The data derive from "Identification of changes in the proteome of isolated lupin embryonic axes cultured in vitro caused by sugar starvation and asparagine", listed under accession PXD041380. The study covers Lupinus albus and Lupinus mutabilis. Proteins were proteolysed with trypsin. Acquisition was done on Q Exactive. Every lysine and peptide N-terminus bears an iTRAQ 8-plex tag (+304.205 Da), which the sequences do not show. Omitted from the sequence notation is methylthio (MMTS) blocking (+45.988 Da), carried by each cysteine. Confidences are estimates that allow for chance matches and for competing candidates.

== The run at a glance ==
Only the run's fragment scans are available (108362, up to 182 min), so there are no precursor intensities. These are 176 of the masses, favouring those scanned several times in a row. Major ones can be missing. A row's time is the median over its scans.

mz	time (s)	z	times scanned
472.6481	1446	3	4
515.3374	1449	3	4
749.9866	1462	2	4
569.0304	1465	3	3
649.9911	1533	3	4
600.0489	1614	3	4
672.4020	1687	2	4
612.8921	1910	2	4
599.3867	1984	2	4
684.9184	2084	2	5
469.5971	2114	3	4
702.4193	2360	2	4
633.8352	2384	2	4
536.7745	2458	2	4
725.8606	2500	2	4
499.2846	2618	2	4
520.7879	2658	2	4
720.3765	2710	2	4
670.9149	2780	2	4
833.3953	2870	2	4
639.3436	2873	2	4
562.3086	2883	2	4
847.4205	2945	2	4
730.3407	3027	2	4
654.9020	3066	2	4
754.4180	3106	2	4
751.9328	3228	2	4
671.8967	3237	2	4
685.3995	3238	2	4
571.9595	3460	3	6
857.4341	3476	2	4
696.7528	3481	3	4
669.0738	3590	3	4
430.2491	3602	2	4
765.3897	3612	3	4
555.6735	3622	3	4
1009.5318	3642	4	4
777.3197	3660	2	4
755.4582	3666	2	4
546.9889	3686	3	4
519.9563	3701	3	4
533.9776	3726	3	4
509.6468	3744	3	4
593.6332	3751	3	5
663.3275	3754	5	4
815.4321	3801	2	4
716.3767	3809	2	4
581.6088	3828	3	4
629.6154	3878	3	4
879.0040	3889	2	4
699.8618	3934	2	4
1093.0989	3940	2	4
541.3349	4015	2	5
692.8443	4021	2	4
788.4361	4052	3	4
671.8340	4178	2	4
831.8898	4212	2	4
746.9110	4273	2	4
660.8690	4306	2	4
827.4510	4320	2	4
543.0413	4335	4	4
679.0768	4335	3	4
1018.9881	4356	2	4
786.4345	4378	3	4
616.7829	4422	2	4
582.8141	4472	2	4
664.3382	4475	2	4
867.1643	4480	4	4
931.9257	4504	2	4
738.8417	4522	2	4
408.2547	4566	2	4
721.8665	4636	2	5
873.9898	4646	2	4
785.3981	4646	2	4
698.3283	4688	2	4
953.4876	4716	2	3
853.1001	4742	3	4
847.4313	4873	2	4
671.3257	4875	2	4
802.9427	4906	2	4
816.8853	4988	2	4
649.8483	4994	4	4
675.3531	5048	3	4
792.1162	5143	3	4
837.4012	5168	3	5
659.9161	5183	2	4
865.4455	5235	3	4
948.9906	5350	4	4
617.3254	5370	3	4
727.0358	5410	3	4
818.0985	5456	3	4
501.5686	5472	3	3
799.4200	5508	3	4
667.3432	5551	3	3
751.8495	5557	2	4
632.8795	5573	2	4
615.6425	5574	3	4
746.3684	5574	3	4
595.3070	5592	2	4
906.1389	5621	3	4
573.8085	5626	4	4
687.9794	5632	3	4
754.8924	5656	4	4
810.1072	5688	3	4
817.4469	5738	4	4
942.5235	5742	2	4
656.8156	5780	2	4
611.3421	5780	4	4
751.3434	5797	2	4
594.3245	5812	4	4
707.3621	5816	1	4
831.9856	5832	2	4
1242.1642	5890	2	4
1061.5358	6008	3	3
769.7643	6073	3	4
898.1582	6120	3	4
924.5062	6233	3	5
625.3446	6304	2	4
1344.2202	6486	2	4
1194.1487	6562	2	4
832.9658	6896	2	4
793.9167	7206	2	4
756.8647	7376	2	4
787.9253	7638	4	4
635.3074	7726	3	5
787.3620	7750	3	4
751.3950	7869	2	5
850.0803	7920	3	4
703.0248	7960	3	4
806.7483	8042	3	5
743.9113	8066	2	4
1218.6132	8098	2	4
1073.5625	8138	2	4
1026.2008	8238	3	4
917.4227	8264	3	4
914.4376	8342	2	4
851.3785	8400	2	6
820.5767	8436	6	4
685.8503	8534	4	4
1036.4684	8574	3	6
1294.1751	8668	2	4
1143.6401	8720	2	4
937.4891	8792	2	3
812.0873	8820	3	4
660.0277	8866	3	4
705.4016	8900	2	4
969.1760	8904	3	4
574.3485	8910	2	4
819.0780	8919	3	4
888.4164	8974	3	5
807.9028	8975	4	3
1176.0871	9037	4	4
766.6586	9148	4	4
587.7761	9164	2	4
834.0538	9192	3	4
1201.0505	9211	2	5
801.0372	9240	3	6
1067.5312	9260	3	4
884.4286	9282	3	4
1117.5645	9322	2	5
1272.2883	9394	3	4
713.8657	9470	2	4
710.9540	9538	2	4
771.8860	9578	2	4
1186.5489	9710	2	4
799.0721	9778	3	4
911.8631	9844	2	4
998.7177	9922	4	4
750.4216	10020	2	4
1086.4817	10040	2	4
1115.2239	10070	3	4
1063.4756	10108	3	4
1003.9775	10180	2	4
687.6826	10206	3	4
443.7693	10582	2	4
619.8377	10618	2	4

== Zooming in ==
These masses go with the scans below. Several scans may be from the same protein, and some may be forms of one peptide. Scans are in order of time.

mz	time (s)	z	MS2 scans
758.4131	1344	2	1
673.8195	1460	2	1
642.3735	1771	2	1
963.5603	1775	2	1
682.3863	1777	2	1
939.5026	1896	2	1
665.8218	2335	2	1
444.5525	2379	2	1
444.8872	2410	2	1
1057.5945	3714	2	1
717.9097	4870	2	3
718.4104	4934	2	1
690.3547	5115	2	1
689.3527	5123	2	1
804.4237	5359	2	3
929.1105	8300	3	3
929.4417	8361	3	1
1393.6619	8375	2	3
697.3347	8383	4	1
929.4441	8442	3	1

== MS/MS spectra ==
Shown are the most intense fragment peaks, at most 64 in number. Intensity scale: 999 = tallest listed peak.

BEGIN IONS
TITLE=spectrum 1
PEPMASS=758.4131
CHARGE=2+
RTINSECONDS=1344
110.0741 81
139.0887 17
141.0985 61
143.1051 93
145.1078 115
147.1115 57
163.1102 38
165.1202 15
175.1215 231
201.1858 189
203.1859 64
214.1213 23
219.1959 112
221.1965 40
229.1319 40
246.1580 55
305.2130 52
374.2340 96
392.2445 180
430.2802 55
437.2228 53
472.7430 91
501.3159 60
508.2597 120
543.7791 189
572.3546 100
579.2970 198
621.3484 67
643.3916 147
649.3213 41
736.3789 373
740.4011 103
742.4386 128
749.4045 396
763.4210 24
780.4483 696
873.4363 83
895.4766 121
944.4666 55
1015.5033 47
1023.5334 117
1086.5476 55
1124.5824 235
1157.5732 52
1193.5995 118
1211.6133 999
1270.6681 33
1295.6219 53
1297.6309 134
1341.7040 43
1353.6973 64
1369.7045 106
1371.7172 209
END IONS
Labelled peaks: imm H 110.07 | y1 175.12 | y2-NH3 229.13 | y2 246.16 | intact tag 305.21 | b1 392.24 | y4 430.28 | b6++ 472.74 | y5 501.32 | b7++ 508.26 | b8++ 543.78 | y6 572.35 | b9++ 579.30 | b3 621.35 | y7 643.39 | b4 736.38 | precursor-H2O++ 749.40 | y8-NH3 763.42 | y8 780.45 | b5 873.44 | y9 895.48 | b6 944.47 | b7 1015.50 | y10 1023.53 | b8 1086.55 | y11 1124.58 | b9 1157.57 | b10 1270.67 | b11 1341.70
Likeliest peptide: STQDHAAAAIAR (99%)
Protein: Adenosylhomocysteinase (SAHH, Q9SP37, Lupinus luteus)

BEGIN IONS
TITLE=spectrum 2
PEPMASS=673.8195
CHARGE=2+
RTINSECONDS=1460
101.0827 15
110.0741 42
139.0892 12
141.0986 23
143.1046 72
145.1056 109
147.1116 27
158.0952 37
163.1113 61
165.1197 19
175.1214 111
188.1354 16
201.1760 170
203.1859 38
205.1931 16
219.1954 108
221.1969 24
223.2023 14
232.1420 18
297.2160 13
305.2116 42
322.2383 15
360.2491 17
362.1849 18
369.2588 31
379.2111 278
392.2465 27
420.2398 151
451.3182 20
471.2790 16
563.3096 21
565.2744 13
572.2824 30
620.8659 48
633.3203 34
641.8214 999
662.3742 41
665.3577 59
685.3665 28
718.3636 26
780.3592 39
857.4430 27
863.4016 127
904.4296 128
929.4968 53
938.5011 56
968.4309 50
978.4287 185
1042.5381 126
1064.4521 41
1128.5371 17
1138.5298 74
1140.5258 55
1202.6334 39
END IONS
Labelled peaks: y1-NH3 158.10 | y1 175.12 | y2 232.14 | intact tag 305.21 | y3-NH3 362.18 | y3 379.21 | a1 392.25 | b1 420.24 | y5 565.27 | precursor-CH4SO++ 641.82 | y7 780.36 | y8-CH4SO 863.40 | b6-CH4SO 904.43 | b6 968.43
Likeliest peptide: DM[Oxidation]SQADFGR (99%)
Protein: Adenosylhomocysteinase (SAHH, Q9SP37, Lupinus luteus)

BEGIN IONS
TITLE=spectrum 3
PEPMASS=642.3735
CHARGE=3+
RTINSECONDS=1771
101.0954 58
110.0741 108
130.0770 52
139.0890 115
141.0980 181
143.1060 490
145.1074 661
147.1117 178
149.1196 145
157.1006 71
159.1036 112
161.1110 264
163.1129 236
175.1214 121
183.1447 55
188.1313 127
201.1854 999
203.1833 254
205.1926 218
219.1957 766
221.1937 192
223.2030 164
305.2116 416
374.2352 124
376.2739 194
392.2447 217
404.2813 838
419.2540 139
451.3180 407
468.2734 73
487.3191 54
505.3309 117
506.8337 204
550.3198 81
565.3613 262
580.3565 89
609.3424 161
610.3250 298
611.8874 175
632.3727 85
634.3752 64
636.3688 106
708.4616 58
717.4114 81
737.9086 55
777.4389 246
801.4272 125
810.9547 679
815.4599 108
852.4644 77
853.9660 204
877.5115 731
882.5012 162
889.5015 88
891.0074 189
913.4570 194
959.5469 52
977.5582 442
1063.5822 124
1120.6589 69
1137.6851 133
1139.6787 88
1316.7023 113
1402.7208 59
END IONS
Labelled peaks: intact tag 305.21 | b1 392.24 | y1 451.32 | y3++ 506.83 | y2 580.36 | precursor-H2O+++ 636.37 | b8++ 737.91 | b6 913.46
Likeliest peptide: SSATFDKEK (90%)
Protein: Putative chaperonin Cpn60/TCP-1 family, groEL-like apical domain, groEL-like equatorial (Lalb_Chr04g0263211, A0A6A4QP63, Lupinus albus)

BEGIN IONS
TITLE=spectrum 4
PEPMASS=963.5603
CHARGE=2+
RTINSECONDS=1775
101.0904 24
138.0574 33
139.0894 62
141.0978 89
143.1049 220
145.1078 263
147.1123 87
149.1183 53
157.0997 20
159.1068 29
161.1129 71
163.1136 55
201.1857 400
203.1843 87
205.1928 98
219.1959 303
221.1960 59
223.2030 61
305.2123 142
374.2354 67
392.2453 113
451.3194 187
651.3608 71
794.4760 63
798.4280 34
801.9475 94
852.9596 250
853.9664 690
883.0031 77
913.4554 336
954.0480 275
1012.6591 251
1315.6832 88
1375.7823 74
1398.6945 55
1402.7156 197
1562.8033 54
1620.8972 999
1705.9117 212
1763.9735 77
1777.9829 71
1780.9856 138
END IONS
Labelled peaks: intact tag 305.21 | b1 392.25 | y1 451.32 | b4 651.36 | b5 798.43 | b6 913.46 | precursor-H2O++ 954.05 | y3 1012.66
Likeliest peptide: SSATFDKEK picked at isotope +1 (99%)
Protein: Putative chaperonin Cpn60/TCP-1 family, groEL-like apical domain, groEL-like equatorial (Lalb_Chr04g0263211, A0A6A4QP63, Lupinus albus)

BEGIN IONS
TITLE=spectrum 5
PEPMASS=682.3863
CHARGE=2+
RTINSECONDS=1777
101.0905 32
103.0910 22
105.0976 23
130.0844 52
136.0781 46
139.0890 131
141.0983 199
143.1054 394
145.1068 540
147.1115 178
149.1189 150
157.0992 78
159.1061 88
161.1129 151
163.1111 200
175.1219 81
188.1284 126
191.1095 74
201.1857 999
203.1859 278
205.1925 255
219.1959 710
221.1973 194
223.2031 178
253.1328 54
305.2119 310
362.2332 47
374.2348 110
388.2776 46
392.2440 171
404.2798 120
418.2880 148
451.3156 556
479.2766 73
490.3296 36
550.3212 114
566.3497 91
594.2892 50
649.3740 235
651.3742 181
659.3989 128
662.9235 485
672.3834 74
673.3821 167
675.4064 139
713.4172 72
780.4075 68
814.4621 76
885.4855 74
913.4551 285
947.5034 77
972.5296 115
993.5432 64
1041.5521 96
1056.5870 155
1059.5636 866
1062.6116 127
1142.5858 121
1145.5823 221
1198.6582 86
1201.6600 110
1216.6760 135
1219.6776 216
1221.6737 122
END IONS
Relative to scan 3, the neutral mass is about 561.34 Da lighter. Shared peaks include scan 3's b1, b6 and y1.
Labelled peaks: intact tag 305.21 | b1 392.24 | y1 451.32 | b2 479.28 | b3 550.32 | y2 566.35 | b4 651.37 | precursor-H2O++ 673.38 | y3 713.42 | b5-H2O 780.41 | y4 814.46 | y5 885.49 | b6 913.46 | y6 972.53
Likeliest peptide: SSATFDK (99%)
Protein: Putative chaperonin Cpn60/TCP-1 family, groEL-like apical domain, groEL-like equatorial (Lalb_Chr04g0263211, A0A6A4QP63, Lupinus albus)

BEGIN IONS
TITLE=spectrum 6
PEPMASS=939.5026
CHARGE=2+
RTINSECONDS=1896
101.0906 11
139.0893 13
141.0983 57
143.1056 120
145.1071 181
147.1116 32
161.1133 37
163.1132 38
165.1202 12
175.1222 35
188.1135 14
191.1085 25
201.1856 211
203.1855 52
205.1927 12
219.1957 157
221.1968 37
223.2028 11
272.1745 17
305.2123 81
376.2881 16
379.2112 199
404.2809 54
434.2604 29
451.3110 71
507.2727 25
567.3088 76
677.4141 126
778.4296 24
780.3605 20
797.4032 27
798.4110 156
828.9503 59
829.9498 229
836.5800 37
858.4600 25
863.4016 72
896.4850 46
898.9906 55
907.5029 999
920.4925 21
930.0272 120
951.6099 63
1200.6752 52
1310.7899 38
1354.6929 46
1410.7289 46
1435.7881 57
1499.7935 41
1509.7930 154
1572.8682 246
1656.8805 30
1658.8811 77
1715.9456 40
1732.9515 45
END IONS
Compared with scan 2, this peptide measures about 531.37 Da heavier. Recurring here: scan 2's y1, y3 and y7. Moved by the same mass: that scan's b1 to 951.61 (b3 here), b6 to 1499.79 (b8 here).
Labelled peaks: y1 175.12 | intact tag 305.21 | a1 376.29 | y3 379.21 | b1 404.28 | y7 780.36 | b2 836.58 | y8-CH4SO 863.40 | precursor-CH4SO++ 907.50 | b3 951.61 | y10-CH4SO 1410.73 | b8 1499.79
Likeliest peptide: VKDM[Oxidation]SQADFGR (90%)
Protein: Adenosylhomocysteinase (SAHH, Q9SP37, Lupinus luteus)

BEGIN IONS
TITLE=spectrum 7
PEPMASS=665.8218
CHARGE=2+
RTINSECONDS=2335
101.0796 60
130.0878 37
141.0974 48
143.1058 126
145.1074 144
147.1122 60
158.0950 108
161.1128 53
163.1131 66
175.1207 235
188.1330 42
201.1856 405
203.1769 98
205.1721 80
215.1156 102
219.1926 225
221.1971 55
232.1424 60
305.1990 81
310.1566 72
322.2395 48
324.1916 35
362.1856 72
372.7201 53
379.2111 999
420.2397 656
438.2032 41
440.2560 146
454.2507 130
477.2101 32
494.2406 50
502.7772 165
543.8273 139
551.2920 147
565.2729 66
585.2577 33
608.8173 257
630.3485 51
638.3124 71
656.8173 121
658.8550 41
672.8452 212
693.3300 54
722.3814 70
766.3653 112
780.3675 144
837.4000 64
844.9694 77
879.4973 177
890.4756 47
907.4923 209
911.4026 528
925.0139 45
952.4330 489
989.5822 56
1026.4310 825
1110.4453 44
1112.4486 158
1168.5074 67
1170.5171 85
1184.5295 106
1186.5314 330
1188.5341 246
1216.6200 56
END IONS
Against scan 2, the neutral mass is about 16.00 Da lighter. The peaks in common include that scan's b1, y1, y2, y3, y5 and y7. Shifted by that mass: scan 2's b6 to 952.43.
Labelled peaks: y1-NH3 158.10 | y1 175.12 | y2-NH3 215.12 | y2 232.14 | y3-NH3 362.19 | y3 379.21 | b1 420.24 | y4-NH3 477.21 | y4 494.24 | y5 565.27 | b3 638.31 | precursor-H2O++ 656.82 | y6 693.33 | b4 766.37 | y7 780.37 | b5 837.40 | y8 911.40 | b6 952.43
Likeliest peptide: DMSQADFGR (99%)
Protein: Adenosylhomocysteinase (SAHH, Q9SP37, Lupinus luteus)

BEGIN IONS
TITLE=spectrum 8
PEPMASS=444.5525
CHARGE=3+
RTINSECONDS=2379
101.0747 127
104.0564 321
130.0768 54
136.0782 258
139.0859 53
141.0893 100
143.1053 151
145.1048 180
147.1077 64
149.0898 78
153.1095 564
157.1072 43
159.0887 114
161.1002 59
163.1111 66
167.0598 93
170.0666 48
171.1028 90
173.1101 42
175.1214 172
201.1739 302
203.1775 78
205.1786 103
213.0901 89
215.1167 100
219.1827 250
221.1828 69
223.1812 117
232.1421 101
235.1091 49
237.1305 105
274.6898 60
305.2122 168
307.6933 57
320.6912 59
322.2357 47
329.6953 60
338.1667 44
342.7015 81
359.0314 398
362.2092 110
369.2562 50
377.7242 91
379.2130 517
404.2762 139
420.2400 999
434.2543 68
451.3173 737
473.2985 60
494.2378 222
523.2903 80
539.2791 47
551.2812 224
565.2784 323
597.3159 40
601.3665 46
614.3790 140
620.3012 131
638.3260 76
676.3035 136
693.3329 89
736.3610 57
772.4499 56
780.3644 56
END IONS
Labelled peaks: y1-H2O 157.11 | y1 175.12 | y2-NH3 215.12 | y2 232.14 | intact tag 305.21 | y6-H2O++ 338.17 | y3 379.21 | b1 420.24 | y4 494.24 | a2 523.29 | b2 551.28 | y5 565.28 | b3-H2O 620.30 | y6-NH3 676.30 | y6 693.33 | y7 780.36
Likeliest peptide: DMSQADFGR picked at isotope +1 (99%)
Protein: Adenosylhomocysteinase (SAHH, Q9SP37, Lupinus luteus)

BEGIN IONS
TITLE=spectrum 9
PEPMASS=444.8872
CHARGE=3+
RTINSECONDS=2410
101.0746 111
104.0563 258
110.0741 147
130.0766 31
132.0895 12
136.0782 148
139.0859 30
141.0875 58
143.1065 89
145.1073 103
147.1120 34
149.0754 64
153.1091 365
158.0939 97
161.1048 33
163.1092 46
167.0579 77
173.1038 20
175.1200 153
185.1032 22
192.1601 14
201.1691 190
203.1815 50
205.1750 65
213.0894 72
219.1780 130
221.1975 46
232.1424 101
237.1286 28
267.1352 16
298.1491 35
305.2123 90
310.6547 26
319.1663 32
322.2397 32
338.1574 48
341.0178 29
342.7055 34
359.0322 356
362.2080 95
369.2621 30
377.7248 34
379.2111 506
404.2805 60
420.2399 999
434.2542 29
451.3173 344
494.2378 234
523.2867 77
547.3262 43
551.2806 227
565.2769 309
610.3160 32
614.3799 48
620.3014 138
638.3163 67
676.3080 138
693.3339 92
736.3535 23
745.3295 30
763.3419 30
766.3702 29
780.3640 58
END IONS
Labelled peaks: y1-NH3 158.09 | y1 175.12 | y2 232.14 | intact tag 305.21 | y3 379.21 | b1 420.24 | y4 494.24 | a2 523.29 | b2 551.28 | y5 565.28 | a3 610.32 | b3-H2O 620.30 | b3 638.32 | y6-NH3 676.31 | y6 693.33 | y7-NH3 763.34 | b4 766.37 | y7 780.36
Likeliest peptide: DMSQADFGR picked at isotope +2 (99%)
Protein: Adenosylhomocysteinase (SAHH, Q9SP37, Lupinus luteus)

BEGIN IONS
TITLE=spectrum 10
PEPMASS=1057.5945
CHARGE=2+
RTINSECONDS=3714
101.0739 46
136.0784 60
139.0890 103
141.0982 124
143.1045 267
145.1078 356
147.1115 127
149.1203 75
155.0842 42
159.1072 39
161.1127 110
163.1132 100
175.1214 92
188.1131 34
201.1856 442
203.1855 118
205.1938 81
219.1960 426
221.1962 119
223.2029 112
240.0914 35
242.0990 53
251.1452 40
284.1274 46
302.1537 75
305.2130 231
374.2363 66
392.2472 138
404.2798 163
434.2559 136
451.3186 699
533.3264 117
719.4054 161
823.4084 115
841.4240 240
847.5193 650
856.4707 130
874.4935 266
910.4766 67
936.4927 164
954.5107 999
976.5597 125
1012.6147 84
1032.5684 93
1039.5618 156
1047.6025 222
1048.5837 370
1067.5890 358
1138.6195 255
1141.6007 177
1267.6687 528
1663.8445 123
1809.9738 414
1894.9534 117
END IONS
Labelled peaks: intact tag 305.21 | b1 392.25 | y1 451.32 | b6-H2O 823.41 | b6 841.42 | y5 847.52 | b7-H2O 936.49 | b7 954.51 | y6 976.56 | y7 1047.60 | precursor-H2O++ 1048.58 | b8 1067.59 | b9 1138.62 | b10 1267.67 | b14 1663.84
Likeliest peptide: SSSSSTLIAEPEGIK (95%)
Protein: phosphoglucomutase (alpha-D-glucose-1,6-bisphosphate-dependent) (Lalb_Chr02g0140861, A0A6A4QY22, Lupinus albus)

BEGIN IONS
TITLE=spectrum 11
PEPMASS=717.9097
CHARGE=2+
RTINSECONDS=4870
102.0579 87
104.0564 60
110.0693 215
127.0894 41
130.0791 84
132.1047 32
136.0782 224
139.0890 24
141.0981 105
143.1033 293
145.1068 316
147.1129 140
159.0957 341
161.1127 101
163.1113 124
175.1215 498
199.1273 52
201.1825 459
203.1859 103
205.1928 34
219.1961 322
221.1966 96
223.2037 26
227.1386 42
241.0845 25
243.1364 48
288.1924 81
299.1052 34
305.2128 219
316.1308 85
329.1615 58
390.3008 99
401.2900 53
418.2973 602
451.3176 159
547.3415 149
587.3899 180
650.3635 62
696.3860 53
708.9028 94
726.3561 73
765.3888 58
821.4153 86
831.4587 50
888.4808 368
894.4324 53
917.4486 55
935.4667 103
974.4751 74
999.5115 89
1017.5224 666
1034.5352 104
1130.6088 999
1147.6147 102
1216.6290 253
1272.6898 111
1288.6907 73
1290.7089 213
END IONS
Labelled peaks: y1 175.12 | intact tag 305.21 | a1 390.30 | y3 401.29 | b1 418.30 | b2 547.34 | y5 587.39 | precursor-H2O++ 708.90 | y7 831.46 | y8 888.48 | b6-H2O 917.45 | b6 935.47 | y9-H2O 999.51 | y9 1017.52 | b7 1034.54 | b8 1147.61
Likeliest peptide: IEGDESVLLR (99%)
Protein: Putative CAP Gly-rich domain-containing protein (Lalb_Chr02g0156521, A0A6A4R1Z1, Lupinus albus)

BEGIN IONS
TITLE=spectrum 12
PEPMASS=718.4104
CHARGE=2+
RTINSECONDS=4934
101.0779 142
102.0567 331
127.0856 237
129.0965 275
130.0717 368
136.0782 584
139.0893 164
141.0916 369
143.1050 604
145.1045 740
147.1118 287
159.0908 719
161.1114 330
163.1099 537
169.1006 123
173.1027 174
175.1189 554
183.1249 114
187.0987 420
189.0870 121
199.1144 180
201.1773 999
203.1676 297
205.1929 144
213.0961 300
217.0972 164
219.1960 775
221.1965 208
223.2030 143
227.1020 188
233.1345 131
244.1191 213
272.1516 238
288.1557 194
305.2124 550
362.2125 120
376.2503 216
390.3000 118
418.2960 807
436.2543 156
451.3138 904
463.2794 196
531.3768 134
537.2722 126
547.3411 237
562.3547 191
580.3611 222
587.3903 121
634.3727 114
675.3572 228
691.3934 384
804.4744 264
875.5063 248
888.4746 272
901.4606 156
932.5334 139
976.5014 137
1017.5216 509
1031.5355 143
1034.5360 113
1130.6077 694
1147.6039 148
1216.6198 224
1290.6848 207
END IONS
Labelled peaks: y1 175.12 | intact tag 305.21 | a1 390.30 | b1 418.30 | b2 547.34 | y5 587.39 | y8 888.47 | y9 1017.52 | b7 1034.54 | b8 1147.60
Likeliest peptide: IEGDESVLLR picked at isotope +1 (80%); alternatively something unlisted (20%)
Protein: Putative CAP Gly-rich domain-containing protein (Lalb_Chr02g0156521, A0A6A4R1Z1, Lupinus albus), if the peptide is right

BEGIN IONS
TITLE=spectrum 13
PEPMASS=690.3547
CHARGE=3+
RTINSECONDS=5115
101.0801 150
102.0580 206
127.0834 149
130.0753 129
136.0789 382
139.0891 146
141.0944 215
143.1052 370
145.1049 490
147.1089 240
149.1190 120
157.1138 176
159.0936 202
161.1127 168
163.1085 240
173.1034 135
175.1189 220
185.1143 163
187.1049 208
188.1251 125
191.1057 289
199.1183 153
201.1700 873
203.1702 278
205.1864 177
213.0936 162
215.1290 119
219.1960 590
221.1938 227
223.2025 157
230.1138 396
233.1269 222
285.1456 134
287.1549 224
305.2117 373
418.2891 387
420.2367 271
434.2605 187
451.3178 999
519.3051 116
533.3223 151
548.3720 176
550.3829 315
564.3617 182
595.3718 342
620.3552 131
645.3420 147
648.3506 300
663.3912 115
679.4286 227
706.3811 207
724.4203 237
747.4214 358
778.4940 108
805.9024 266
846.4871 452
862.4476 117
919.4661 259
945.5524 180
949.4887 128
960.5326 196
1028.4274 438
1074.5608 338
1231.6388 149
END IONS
Labelled peaks: intact tag 305.21 | b1 420.24 | y1 451.32 | b2 519.31 | y2 550.38 | b3 620.36 | y3 679.43 | y4 778.49 | b7 1028.43
Likeliest peptide: DVTGSCDPYVEVK picked at isotope +3 (99%)
Protein: Putative C2 domain, phosphoribosyltransferase (Lalb_Chr18g0047661, A0A6A4NP17, Lupinus albus)

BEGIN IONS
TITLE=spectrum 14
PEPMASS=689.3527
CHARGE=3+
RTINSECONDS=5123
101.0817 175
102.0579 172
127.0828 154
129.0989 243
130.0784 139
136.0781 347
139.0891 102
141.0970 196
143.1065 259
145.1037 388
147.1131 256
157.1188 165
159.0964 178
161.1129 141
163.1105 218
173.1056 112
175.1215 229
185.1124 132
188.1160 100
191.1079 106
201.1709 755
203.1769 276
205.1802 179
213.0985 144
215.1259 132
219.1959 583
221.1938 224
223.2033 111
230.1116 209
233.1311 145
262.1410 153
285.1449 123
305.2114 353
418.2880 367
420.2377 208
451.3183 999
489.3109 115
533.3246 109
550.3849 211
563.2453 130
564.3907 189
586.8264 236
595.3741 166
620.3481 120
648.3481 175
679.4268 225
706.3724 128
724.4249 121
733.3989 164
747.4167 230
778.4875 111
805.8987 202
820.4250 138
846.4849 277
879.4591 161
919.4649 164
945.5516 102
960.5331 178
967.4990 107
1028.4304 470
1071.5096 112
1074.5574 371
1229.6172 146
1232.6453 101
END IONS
Labelled peaks: intact tag 305.21 | b1 420.24 | y1 451.32 | y2 550.38 | b3 620.35 | y3 679.43 | y4 778.49 | b7 1028.43
Likeliest peptide: DVTGSCDPYVEVK (99%)
Protein: Putative C2 domain, phosphoribosyltransferase (Lalb_Chr18g0047661, A0A6A4NP17, Lupinus albus)

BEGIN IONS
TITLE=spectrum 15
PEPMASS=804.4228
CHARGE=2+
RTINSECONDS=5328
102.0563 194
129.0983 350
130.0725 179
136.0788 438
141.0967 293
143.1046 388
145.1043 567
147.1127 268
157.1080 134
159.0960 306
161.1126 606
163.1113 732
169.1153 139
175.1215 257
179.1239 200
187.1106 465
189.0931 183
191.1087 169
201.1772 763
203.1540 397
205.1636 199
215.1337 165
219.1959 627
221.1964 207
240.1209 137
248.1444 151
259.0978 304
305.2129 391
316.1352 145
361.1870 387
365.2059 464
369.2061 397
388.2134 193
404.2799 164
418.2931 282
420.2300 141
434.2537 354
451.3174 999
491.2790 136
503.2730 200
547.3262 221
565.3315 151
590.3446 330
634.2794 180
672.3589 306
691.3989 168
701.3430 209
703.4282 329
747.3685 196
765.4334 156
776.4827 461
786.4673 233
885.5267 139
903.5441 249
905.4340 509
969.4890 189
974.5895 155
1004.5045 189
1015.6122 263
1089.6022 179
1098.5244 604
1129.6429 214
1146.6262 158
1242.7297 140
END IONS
Labelled peaks: imm E 102.06 | intact tag 305.21 | b1 434.25 | b2 491.28 | b3 590.34 | y6 634.28 | b4 703.43 | b5-H2O 786.47 | b6-H2O 885.53 | b6 903.54 | y9 905.43 | b7 974.59 | b8 1089.60 | b9 1146.63
Likeliest peptide: EGVITVADGNTLD (99%)
Protein: Putative chaperonin Cpn60/TCP-1 family, groEL-like apical domain, groEL-like equatorial (Lalb_Chr04g0263211, A0A6A4QP63, Lupinus albus)

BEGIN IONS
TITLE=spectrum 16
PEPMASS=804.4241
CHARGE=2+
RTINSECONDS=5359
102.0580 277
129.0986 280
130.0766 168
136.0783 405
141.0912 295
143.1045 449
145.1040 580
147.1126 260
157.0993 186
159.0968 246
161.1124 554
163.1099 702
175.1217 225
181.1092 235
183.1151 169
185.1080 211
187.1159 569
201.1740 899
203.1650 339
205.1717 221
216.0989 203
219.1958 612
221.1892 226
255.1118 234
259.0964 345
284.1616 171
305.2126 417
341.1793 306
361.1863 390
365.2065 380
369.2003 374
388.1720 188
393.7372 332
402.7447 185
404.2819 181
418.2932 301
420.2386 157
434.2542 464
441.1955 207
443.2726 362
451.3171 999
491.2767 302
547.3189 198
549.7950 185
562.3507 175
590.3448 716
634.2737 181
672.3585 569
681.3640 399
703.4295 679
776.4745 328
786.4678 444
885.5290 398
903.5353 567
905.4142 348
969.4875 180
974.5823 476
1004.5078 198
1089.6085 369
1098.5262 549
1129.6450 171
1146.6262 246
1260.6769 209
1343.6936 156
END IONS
Same precursor as scan 15. The peaks in common include that scan's b3, b4, b6, b7, b8, b9, y6 and y9.
Labelled peaks: intact tag 305.21 | b1 434.25 | b2 491.28 | a3 562.35 | b3 590.34 | y6 634.27 | b4 703.43 | b5-H2O 786.47 | b6-H2O 885.53 | b6 903.54 | y9 905.41 | b7 974.58 | b8 1089.61 | b9 1146.63 | b10 1260.68 | b11-H2O 1343.69
Likeliest peptide: EGVITVADGNTLD (99%)
Protein: Putative chaperonin Cpn60/TCP-1 family, groEL-like apical domain, groEL-like equatorial (Lalb_Chr04g0263211, A0A6A4QP63, Lupinus albus)

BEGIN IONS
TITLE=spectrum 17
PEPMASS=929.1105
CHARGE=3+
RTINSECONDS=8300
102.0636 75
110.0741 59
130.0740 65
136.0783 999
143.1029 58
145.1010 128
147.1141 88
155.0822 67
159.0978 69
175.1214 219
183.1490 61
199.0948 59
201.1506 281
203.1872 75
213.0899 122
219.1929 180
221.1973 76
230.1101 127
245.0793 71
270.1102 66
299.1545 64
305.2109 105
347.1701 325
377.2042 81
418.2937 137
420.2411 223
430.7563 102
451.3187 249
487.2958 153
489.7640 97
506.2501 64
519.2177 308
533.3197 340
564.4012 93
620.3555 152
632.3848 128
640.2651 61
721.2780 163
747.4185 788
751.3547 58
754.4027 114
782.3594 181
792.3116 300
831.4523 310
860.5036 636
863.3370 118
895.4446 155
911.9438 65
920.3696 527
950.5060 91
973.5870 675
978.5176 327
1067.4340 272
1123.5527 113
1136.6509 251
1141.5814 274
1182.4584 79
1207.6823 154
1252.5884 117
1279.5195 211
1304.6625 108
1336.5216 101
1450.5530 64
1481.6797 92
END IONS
Labelled peaks: imm Y 136.08 | y1 175.12 | int GPD 270.11 | intact tag 305.21 | y3 347.17 | b1 420.24 | y5 519.22 | b2 533.32 | b3 632.38 | y13++ 640.27 | y7 721.28 | y8 792.31 | y9 863.34 | y10 920.37 | y11 1067.43 | y12 1182.46 | y13 1279.52 | y14 1336.52
Likeliest peptide: DLVNILYAENGPDFGAASDGDGDR (99%)
Protein: phosphoglucomutase (alpha-D-glucose-1,6-bisphosphate-dependent) (Lalb_Chr02g0140861, A0A6A4QY22, Lupinus albus)

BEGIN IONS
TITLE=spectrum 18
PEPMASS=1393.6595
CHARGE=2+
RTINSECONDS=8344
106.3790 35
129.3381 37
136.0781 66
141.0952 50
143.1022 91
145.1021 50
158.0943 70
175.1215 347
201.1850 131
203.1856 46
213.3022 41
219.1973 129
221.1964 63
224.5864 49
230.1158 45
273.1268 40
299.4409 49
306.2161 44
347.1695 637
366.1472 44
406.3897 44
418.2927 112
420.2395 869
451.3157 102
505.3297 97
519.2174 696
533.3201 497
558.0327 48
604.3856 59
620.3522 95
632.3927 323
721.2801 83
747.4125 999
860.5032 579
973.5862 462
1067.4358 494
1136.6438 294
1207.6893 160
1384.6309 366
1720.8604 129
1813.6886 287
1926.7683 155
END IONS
Labelled peaks: imm Y 136.08 | y1-NH3 158.09 | y1 175.12 | int AAS 230.12 | y3 347.17 | b1 420.24 | a2 505.33 | y5 519.22 | b2 533.32 | a3 604.39 | b3 632.39 | y7 721.28 | b4 747.41 | b5 860.50 | b6 973.59 | y11 1067.44 | b7 1136.64 | b8 1207.69 | precursor-H2O++ 1384.63
Likeliest peptide: DLVDILYAENGPDFGAASDGDGDR (99%)
Protein: phosphoglucomutase (alpha-D-glucose-1,6-bisphosphate-dependent) (Lalb_Chr02g0140861, A0A6A4QY22, Lupinus albus) (or a close relative)

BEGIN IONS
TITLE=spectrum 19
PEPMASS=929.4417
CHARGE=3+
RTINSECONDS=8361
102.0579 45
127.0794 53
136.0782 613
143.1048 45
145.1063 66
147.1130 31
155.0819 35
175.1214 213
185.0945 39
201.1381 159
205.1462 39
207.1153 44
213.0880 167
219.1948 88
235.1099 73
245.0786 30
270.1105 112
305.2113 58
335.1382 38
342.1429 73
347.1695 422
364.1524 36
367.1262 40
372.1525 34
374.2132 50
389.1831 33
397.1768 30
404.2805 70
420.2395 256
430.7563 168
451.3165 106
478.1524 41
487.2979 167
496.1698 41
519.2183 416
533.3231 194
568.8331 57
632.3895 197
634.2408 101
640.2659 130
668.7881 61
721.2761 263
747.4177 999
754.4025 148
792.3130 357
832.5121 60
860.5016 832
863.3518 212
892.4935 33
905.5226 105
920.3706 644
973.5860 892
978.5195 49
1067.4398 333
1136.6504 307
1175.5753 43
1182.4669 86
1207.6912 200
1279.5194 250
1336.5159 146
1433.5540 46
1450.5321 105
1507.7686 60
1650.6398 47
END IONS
The same neutral mass as scan 18, at another charge and at about the same time. The peaks in common include that scan's b6, b7, b8, y1, y3, y5, y7 and y11.
Labelled peaks: imm Y 136.08 | int GP 155.08 | y1 175.12 | int PD 213.09 | int YA 235.11 | int GPD 270.11 | intact tag 305.21 | y3 347.17 | int YAE 364.15 | int AENG 372.15 | b1 420.24 | y5 519.22 | b2 533.32 | b3 632.39 | y6 634.24 | y13++ 640.27 | y7 721.28 | b4 747.42 | y8 792.31 | a5 832.51 | b5 860.50 | y9 863.35 | y10 920.37 | b6 973.59 | y11 1067.44 | b7 1136.65 | y12 1182.47 | b8 1207.69 | y13 1279.52 | y15-NH3 1433.55
Likeliest peptide: DLVDILYAENGPDFGAASDGDGDR (99%)
Protein: phosphoglucomutase (alpha-D-glucose-1,6-bisphosphate-dependent) (Lalb_Chr02g0140861, A0A6A4QY22, Lupinus albus) (or a close relative)

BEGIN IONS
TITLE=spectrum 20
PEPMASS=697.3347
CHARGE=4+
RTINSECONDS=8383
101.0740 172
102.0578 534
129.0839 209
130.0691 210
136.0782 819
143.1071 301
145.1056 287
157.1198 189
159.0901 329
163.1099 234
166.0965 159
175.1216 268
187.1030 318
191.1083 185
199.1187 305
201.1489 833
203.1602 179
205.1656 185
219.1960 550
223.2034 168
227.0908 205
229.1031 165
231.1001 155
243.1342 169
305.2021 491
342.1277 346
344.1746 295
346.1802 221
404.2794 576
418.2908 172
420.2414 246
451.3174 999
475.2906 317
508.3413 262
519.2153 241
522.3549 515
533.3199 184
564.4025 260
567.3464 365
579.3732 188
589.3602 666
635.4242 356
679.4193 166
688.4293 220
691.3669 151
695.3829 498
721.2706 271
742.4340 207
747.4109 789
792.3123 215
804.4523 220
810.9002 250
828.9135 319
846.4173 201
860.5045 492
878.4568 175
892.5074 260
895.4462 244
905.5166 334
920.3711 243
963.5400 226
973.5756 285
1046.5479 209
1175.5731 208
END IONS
Same neutral mass as scan 18, in a different charge state. Shared peaks include that scan's b1, b2, b4, b5, b6, y1, y5 and y7.
Labelled peaks: imm Y 136.08 | y1 175.12 | b1 420.24 | y5 519.22 | b2 533.32 | y7 721.27 | b4 747.41 | y8 792.31 | b5 860.50 | y10 920.37 | b6 973.58
Likeliest peptide: DLVDILYAENGPDFGAASDGDGDR (90%)
Protein: phosphoglucomutase (alpha-D-glucose-1,6-bisphosphate-dependent) (Lalb_Chr02g0140861, A0A6A4QY22, Lupinus albus) (or a close relative)

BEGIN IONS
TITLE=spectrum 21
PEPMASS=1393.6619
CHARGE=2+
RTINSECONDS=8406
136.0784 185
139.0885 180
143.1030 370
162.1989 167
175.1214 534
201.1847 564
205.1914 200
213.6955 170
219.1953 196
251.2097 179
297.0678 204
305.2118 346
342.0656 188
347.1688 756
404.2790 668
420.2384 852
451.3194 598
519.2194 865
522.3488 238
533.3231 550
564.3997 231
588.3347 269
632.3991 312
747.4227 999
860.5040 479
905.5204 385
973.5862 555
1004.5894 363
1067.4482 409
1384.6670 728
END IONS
Same neutral mass as scan 20, in a different charge state and at about the same time. Recurring here: that scan's b1, b2, b4, b5, b6, y1 and y5.
Labelled peaks: imm Y 136.08 | y1 175.12 | intact tag 305.21 | y3 347.17 | b1 420.24 | y5 519.22 | b2 533.32 | b3 632.40 | b4 747.42 | b5 860.50 | b6 973.59 | y11 1067.45 | precursor-H2O++ 1384.67
Likeliest peptide: DLVDILYAENGPDFGAASDGDGDR (90%)
Protein: phosphoglucomutase (alpha-D-glucose-1,6-bisphosphate-dependent) (Lalb_Chr02g0140861, A0A6A4QY22, Lupinus albus) (or a close relative)

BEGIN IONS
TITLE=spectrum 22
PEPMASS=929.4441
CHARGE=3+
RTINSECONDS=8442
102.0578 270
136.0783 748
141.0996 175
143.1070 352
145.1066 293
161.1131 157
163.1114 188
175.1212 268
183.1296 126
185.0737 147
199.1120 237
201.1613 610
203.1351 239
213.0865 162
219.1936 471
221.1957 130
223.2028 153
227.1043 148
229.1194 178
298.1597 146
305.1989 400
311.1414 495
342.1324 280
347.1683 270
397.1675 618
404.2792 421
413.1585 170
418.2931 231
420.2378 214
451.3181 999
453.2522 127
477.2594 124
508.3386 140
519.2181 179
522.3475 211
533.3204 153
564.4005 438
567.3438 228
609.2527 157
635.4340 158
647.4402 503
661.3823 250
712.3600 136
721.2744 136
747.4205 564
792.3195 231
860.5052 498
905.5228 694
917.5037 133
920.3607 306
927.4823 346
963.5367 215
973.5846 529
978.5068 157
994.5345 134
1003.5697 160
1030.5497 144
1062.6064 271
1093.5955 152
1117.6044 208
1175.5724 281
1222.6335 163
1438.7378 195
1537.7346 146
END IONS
The same neutral mass as scan 20, in a different charge state. Recurring here: scan 20's b4, b5, b6, y1, y5, y7, y8 and y10.
Labelled peaks: imm Y 136.08 | y1 175.12 | y3 347.17 | b1 420.24 | y5 519.22 | b2 533.32 | y7 721.27 | b4 747.42 | y8 792.32 | b5 860.51 | y10 920.36 | b6 973.58
Likeliest peptide: DLVDILYAENGPDFGAASDGDGDR (90%)
Protein: phosphoglucomutase (alpha-D-glucose-1,6-bisphosphate-dependent) (Lalb_Chr02g0140861, A0A6A4QY22, Lupinus albus) (or a close relative)

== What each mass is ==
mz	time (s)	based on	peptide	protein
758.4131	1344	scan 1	STQDHAAAAIAR	SAHH
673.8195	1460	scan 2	DM[Oxidation]SQADFGR	SAHH
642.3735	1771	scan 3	SSATFDKEK	Putative chaperonin Cpn60/TCP-1 family, groEL-like apical domain, groEL-like equatorial (A0A6A4QP63)
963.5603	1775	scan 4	SSATFDKEK picked at isotope +1	Putative chaperonin Cpn60/TCP-1 family, groEL-like apical domain, groEL-like equatorial (A0A6A4QP63)
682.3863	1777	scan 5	SSATFDK	Putative chaperonin Cpn60/TCP-1 family, groEL-like apical domain, groEL-like equatorial (A0A6A4QP63)
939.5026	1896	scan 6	VKDM[Oxidation]SQADFGR	SAHH
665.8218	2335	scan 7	DMSQADFGR	SAHH
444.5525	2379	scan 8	DMSQADFGR picked at isotope +1	SAHH
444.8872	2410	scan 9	DMSQADFGR picked at isotope +2	SAHH
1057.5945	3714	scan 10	SSSSSTLIAEPEGIK	phosphoglucomutase (alpha-D-glucose-1,6-bisphosphate-dependent) (A0A6A4QY22)
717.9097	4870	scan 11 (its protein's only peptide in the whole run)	IEGDESVLLR	Putative CAP Gly-rich domain-containing protein (A0A6A4R1Z1) (rests on one peptide)
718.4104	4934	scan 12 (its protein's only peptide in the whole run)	IEGDESVLLR picked at isotope +1 (uncertain)	Putative CAP Gly-rich domain-containing protein (A0A6A4R1Z1), if the peptide is right (rests on one peptide)
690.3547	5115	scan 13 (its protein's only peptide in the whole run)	DVTGSCDPYVEVK picked at isotope +3	Putative C2 domain, phosphoribosyltransferase (A0A6A4NP17) (rests on one peptide)
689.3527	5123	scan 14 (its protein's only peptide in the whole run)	DVTGSCDPYVEVK	Putative C2 domain, phosphoribosyltransferase (A0A6A4NP17) (rests on one peptide)
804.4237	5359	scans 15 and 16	EGVITVADGNTLD	Putative chaperonin Cpn60/TCP-1 family, groEL-like apical domain, groEL-like equatorial (A0A6A4QP63)
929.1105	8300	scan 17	DLVNILYAENGPDFGAASDGDGDR	phosphoglucomutase (alpha-D-glucose-1,6-bisphosphate-dependent) (A0A6A4QY22)
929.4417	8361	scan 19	DLVDILYAENGPDFGAASDGDGDR	phosphoglucomutase (alpha-D-glucose-1,6-bisphosphate-dependent) (A0A6A4QY22) (or a close relative)
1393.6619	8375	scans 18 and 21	DLVDILYAENGPDFGAASDGDGDR	phosphoglucomutase (alpha-D-glucose-1,6-bisphosphate-dependent) (A0A6A4QY22) (or a close relative)
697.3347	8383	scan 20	DLVDILYAENGPDFGAASDGDGDR	phosphoglucomutase (alpha-D-glucose-1,6-bisphosphate-dependent) (A0A6A4QY22) (or a close relative)
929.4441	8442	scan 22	DLVDILYAENGPDFGAASDGDGDR	phosphoglucomutase (alpha-D-glucose-1,6-bisphosphate-dependent) (A0A6A4QY22) (or a close relative)

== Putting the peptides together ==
- Scans 1, 2, 6, 7, 8 and 9: 3 peptides of Adenosylhomocysteinase (SAHH, Q9SP37, Lupinus luteus). These scans cover residues 16-26 and 90-101 of its 485 residues.
- Scans 3, 4, 5, 15 and 16: 3 peptides of Putative chaperonin Cpn60/TCP-1 family, groEL-like apical domain, groEL-like equatorial (Lalb_Chr04g0263211, A0A6A4QP63, Lupinus albus). These scans cover residues 202-214 and 386-394 of its 574 residues.
- Scans 10, 17, 18, 19, 20, 21 and 22: 3 peptides of phosphoglucomutase (alpha-D-glucose-1,6-bisphosphate-dependent) (Lalb_Chr02g0140861, A0A6A4QY22, Lupinus albus). These scans cover residues 57-71 and 331-354 of its 626 residues. 1 of the peptides could also come from a close relative.